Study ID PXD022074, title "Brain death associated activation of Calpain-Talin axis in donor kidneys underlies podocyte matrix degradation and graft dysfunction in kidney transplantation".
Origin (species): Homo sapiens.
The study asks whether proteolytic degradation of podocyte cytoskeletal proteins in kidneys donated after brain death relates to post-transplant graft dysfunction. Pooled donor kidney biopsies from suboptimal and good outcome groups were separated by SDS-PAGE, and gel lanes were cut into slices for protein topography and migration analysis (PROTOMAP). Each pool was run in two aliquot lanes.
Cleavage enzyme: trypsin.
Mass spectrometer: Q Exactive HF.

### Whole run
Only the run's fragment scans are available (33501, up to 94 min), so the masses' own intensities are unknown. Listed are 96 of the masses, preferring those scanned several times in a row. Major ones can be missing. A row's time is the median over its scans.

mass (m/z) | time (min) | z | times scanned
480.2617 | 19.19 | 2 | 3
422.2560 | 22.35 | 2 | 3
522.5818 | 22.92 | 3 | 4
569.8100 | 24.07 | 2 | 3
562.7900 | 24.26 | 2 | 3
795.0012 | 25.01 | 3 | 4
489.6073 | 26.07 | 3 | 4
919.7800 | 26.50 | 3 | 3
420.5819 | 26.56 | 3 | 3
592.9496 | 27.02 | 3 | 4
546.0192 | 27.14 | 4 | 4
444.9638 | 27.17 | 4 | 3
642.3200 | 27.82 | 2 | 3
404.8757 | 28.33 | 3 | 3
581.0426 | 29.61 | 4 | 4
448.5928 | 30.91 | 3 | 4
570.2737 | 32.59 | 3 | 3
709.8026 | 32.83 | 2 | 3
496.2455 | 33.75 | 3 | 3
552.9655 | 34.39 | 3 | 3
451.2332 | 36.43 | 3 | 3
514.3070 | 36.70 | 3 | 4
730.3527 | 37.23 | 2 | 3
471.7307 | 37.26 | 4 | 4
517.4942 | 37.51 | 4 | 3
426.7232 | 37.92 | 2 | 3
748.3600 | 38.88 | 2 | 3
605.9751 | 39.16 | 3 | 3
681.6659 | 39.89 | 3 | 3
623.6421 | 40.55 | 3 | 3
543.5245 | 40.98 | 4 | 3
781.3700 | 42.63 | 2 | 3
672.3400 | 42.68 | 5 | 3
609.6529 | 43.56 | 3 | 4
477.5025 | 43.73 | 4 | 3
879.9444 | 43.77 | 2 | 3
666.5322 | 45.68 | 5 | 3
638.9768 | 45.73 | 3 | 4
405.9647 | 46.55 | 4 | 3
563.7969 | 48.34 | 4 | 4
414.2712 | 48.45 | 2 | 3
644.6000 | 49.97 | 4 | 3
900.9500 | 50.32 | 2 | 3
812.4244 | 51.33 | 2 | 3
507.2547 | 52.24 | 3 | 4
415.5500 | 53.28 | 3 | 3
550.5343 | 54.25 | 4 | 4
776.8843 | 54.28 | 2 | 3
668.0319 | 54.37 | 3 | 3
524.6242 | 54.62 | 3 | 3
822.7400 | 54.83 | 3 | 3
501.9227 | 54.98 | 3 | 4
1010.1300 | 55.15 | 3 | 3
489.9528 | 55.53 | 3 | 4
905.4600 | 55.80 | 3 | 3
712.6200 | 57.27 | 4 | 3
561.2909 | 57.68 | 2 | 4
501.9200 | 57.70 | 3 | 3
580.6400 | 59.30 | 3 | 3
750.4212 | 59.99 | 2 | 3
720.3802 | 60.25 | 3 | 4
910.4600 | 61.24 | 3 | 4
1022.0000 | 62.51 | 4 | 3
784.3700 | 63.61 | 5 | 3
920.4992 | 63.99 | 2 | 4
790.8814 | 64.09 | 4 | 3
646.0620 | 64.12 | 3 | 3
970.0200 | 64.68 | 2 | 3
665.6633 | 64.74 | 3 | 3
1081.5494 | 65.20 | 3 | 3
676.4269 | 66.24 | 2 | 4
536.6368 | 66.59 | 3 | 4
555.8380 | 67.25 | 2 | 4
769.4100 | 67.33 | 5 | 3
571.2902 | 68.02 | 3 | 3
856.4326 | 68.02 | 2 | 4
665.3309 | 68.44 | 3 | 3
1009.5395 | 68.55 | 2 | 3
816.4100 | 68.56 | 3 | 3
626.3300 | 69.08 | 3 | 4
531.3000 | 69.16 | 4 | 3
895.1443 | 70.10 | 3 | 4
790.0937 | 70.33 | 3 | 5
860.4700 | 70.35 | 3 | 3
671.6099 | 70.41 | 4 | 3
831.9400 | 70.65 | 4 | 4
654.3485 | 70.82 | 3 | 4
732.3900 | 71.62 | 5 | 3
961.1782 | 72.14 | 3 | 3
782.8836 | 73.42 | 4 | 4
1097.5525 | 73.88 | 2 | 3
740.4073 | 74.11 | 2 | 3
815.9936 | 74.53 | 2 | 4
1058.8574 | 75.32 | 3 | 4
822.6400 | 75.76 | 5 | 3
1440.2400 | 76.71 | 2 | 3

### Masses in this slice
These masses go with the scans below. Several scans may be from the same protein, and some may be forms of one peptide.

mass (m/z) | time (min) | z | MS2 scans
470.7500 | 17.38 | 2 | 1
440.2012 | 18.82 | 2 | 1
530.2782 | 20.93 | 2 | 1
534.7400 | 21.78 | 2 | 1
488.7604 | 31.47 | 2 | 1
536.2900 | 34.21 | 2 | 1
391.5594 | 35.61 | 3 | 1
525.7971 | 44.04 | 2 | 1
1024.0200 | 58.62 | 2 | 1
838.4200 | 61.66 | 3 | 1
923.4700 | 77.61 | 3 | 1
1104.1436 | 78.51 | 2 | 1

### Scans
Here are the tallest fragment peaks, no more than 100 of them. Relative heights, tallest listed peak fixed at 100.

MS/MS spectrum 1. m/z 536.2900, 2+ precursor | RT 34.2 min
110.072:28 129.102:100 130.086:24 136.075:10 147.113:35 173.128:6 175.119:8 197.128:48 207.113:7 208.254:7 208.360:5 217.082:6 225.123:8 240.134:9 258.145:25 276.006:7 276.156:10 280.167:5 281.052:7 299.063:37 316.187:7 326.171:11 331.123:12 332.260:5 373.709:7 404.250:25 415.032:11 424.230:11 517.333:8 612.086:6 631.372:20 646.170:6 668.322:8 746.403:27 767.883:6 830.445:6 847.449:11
Rank 1: [Gln->pyro-Glu]-QLTDNLKEK, 0.99
Source protein: CD109 antigen (CD109, Q6YHK3)
Assigned peaks:
mz,ion
129.10,y1-18
197.13,a2
147.11,y1
746.40,y6
258.15,y2-18
404.25,y3
130.09,y1-17
631.37,y5
331.12,internal TDN
326.17,b3
847.45,y7
424.23,y7^2
276.16,y2
668.32,b6
225.12,b2
517.33,y4
207.11,b2-18
373.71,y6^2
316.19,y5^2
217.08,internal TD

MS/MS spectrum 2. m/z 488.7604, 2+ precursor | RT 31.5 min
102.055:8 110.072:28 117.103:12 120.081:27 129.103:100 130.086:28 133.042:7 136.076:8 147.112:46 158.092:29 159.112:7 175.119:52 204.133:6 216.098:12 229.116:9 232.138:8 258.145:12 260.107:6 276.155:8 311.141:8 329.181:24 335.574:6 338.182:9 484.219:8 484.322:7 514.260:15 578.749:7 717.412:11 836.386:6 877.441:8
Rank 1: VC[Carbamidomethyl]TNIIEK, 0.80
Source protein: Myoferlin (MYOF, Q9NZM1), if the peptide is right
Assigned peaks:
mz,ion
129.10,y1-18
147.11,y1
130.09,y1-17
329.18,internal TNI
258.15,y2-18
717.41,y6
102.06,imm(E)
276.16,y2
877.44,y7
133.04,imm(C(cam))
260.11,b2

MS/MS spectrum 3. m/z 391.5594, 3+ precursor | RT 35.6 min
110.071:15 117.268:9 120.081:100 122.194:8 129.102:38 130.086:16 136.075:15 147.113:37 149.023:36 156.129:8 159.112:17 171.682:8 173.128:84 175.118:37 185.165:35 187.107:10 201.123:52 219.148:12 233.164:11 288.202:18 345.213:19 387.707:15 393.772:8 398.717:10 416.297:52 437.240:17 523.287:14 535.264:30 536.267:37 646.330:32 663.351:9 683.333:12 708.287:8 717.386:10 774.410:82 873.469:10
Rank 1: VSLVGADDLRK, 0.99
Source protein: Protein scribble homolog (SCRIB, Q14160)
Assigned peaks:
mz,ion
774.41,y7
416.30,y3
129.10,y1-18
147.11,y1
437.24,y8^2
159.11,a2
130.09,y1-17
387.71,y7^2
717.39,y6
873.47,y8
187.11,b2

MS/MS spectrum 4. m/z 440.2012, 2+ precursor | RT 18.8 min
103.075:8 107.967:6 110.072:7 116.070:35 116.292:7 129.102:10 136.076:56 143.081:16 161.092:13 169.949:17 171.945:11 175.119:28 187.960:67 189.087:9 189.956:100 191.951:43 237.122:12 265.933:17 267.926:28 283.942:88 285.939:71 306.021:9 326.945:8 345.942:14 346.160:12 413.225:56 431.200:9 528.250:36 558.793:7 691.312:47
Rank 1: STYDHTR, 0.95
Source protein: WD repeat-containing protein 11 (WDR11, Q9BZH6)
Assigned peaks:
mz,ion
413.23,y3
136.08,imm(Y)
691.31,y5
528.25,y4
175.12,y1
161.09,a2
346.16,y5^2
189.09,b2
431.20,precursor-18^2
110.07,imm(H)

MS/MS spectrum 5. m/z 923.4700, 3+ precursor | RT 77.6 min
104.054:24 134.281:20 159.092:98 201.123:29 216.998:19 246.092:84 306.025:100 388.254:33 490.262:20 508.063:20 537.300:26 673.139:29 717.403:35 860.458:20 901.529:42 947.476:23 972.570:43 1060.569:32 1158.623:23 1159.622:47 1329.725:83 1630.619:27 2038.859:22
Rank 1: MNLDLLQEHSDEAIWAALETVQLK with an M+1 precursor, 0.55
Source protein: ATP-binding cassette sub-family C member 6 (ABCC6, O95255), if the peptide is right
Assigned peaks:
mz,ion
159.09,imm(W)
246.09,b2
972.57,y9
901.53,y8
717.40,y6
388.25,y3
104.05,imm(M)

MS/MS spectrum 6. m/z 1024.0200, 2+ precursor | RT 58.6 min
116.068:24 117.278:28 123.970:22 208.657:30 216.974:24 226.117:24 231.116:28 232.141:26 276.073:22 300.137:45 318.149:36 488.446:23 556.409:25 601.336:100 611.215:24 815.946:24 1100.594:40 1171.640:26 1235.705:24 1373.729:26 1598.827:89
Rank 1: MVSMPQTTAGTILDGVNVGR, 0.90
Source protein: Supervillin (SVIL, O95425)
Assigned peaks:
mz,ion
601.34,y6
1598.83,y16
300.14,b3-18
1100.59,y11
318.15,b3
231.12,b2
232.14,y2
1373.73,y14
1171.64,y12
226.12,internal PQ

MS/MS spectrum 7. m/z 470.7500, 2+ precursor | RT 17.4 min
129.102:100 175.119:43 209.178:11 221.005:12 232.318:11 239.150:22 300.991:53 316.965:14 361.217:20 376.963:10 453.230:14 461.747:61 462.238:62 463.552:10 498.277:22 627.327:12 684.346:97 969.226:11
Rank 1: QKGEHSVR, 0.99
Source protein: Supervillin (SVIL, O95425)
Assigned peaks:
mz,ion
684.35,y6
462.24,precursor-17^2
461.75,precursor-18^2
175.12,y1
239.15,b2-18
498.28,y4
361.22,y3
627.33,y5

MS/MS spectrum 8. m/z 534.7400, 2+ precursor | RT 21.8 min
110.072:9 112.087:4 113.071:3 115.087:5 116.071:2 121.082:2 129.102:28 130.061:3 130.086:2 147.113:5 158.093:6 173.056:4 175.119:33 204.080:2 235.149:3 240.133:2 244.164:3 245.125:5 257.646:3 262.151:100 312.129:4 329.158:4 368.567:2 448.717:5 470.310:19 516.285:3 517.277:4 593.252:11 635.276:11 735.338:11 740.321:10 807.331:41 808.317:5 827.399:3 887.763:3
Rank 1: GDRFSEDSR, 0.99
Source protein: Receptor-type tyrosine-protein phosphatase gamma (PTPRG, P23470)
Assigned peaks:
mz,ion
262.15,y2
807.33,b7
175.12,y1
593.25,y5
740.32,y6
158.09,y1-17
245.13,y2-17
448.72,y7^2
312.13,b3-17
112.09,imm(R-17)
173.06,b2
329.16,b3

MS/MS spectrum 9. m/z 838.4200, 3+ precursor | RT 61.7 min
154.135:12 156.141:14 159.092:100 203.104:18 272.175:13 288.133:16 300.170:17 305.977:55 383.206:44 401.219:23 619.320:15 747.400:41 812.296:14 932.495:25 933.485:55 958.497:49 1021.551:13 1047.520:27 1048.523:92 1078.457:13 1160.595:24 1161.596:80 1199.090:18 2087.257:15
Rank 1: TLFGTNLASQFDGLSSNPSKSQGR with an M+1 precursor, 0.55
Source protein: Huntingtin (HTT, P42858), if the peptide is right
Assigned peaks:
mz,ion
1048.52,y10 isotope
1161.60,y11 isotope
747.40,b7
1047.52,y10
1160.60,y11
401.22,b4-18

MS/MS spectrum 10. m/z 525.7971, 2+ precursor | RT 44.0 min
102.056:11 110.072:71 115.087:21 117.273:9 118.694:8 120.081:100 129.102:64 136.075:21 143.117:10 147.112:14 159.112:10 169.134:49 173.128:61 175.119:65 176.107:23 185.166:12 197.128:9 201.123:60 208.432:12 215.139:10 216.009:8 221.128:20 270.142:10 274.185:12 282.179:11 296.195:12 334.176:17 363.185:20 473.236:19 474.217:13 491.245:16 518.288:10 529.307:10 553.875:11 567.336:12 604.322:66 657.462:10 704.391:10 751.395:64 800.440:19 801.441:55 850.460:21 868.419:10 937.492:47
Rank 1: ISVFIQTDK, 0.99
Source protein: CD109 antigen (CD109, Q6YHK3)
Assigned peaks:
mz,ion
120.08,imm(F)
604.32,y5
751.40,y6
129.10,y1-18
173.13,a2
201.12,b2
937.49,y8
850.46,y7
363.19,y3
473.24,y4-18
334.18,internal SVF
491.25,y4
147.11,y1
474.22,y4-17
282.18,b3-18

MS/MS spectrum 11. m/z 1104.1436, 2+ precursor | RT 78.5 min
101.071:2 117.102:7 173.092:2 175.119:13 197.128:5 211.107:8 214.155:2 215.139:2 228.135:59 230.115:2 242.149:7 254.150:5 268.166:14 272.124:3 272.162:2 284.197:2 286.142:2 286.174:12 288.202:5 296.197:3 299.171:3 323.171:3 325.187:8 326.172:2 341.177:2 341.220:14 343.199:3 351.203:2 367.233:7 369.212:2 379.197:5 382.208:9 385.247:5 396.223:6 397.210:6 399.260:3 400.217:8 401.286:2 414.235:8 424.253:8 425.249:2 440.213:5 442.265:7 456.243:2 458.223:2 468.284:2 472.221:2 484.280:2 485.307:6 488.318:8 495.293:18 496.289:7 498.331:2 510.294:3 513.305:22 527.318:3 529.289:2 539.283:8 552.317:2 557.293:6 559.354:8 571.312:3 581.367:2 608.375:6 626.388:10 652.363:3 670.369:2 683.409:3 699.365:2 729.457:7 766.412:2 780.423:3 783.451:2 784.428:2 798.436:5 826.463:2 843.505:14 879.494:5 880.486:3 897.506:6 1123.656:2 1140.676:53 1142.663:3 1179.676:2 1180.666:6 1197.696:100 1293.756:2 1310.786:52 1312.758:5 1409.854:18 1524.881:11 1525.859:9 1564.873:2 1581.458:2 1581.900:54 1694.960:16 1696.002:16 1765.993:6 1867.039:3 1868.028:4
Rank 1: VQITAIGDVLGPSINGLASLIR, 0.99
Source protein: CD109 antigen (CD109, Q6YHK3)
Assigned peaks:
mz,ion
1197.70,y12
228.14,b2
1581.90,y16
1140.68,y11
1310.79,y13
513.31,b5
495.29,b5-18
1409.85,y14
1694.96,y17
268.17,internal LGP
341.22,b3
843.51,y8
175.12,y1
286.17,internal ITA
1524.88,y15
626.39,b6
559.35,y5
488.32,y4
424.25,b4-18
211.11,b2-17
414.24,internal QITA
325.19,internal QIT-18
729.46,y7
242.15,internal QI
367.23,internal VLGP
442.27,b4
608.38,b6-18
1180.67,y12-17
485.31,a5
1765.99,y18
897.51,b9
879.49,b9-18
288.20,y2
385.25,internal LASL
798.44,b8
197.13,internal IT-18
254.15,internal LAS-18
1868.03,y19 isotope
880.49,b9-17
1867.04,y19
399.26,internal ITAI
272.12,internal GDV
780.42,b8-18
683.41,b7
343.20,internal QIT
101.07,imm(Q)
1123.66,y11-17
401.29,y3
215.14,internal IT
286.14,internal IGD
1293.76,y13-17
1179.68,y12-18
826.46,y8-17
272.16,internal LAS
173.09,internal TA
214.16,internal QI-28
1564.87,y16-17

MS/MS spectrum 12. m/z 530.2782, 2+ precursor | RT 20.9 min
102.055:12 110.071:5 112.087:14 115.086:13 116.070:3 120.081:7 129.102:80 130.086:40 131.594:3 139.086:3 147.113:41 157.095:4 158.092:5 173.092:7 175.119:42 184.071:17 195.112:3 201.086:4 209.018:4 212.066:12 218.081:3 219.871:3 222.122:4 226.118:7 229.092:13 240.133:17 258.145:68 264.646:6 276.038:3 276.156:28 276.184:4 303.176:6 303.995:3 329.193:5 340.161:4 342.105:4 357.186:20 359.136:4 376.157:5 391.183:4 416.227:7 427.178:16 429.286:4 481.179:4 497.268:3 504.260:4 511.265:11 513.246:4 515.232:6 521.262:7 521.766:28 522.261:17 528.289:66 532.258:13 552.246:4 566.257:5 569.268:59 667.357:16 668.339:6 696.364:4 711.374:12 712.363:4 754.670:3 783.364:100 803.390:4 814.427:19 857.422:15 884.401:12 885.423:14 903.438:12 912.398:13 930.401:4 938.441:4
Rank 1: NNFRPQQR, 0.98
Source protein: Receptor-type tyrosine-protein phosphatase gamma (PTPRG, P23470)
Assigned peaks:
mz,ion
528.29,y4
175.12,y1
521.77,precursor-17^2
814.43,y6-17
667.36,y5-17
112.09,imm(R-17)
885.42,b7
532.26,b4
229.09,b2
212.07,b2-17
511.27,y4-17
120.08,imm(F)
416.23,y6^2
521.26,precursor-18^2
515.23,b4-17
264.65,y4^2
303.18,y2
376.16,b3
158.09,y1-17
359.14,b3-17

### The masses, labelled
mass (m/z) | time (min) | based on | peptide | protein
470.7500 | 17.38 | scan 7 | QKGEHSVR | SVIL
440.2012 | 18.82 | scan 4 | STYDHTR | WDR11
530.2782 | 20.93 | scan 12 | NNFRPQQR | PTPRG
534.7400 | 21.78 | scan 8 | GDRFSEDSR | PTPRG
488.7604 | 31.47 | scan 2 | VC[Carbamidomethyl]TNIIEK (uncertain) | MYOF, if the peptide is right
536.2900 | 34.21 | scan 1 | [Gln->pyro-Glu]-QLTDNLKEK | CD109
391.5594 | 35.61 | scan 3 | VSLVGADDLRK | SCRIB
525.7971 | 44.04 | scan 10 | ISVFIQTDK | CD109
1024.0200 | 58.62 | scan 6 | MVSMPQTTAGTILDGVNVGR | SVIL
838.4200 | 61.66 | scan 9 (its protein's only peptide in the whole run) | TLFGTNLASQFDGLSSNPSKSQGR with an M+1 precursor (uncertain) | HTT, if the peptide is right (rests on one peptide)
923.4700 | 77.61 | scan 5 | MNLDLLQEHSDEAIWAALETVQLK with an M+1 precursor (uncertain) | ABCC6, if the peptide is right
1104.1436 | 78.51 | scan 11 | VQITAIGDVLGPSINGLASLIR | CD109

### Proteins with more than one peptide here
- Scans 1, 10 and 11: 3 peptides of CD109 antigen (CD109, Q6YHK3). These scans cover residues 129-137, 895-916 and 944-952 of its 1445 residues.
- Scans 6 and 7: 2 peptides of Supervillin (SVIL, O95425). These scans cover residues 1715-1734 and 1797-1804 of its 2214 residues.
- Scans 8 and 12: 2 peptides of Receptor-type tyrosine-protein phosphatase gamma (PTPRG, P23470). These scans cover residues 304-311 and 704-712 of its 1445 residues.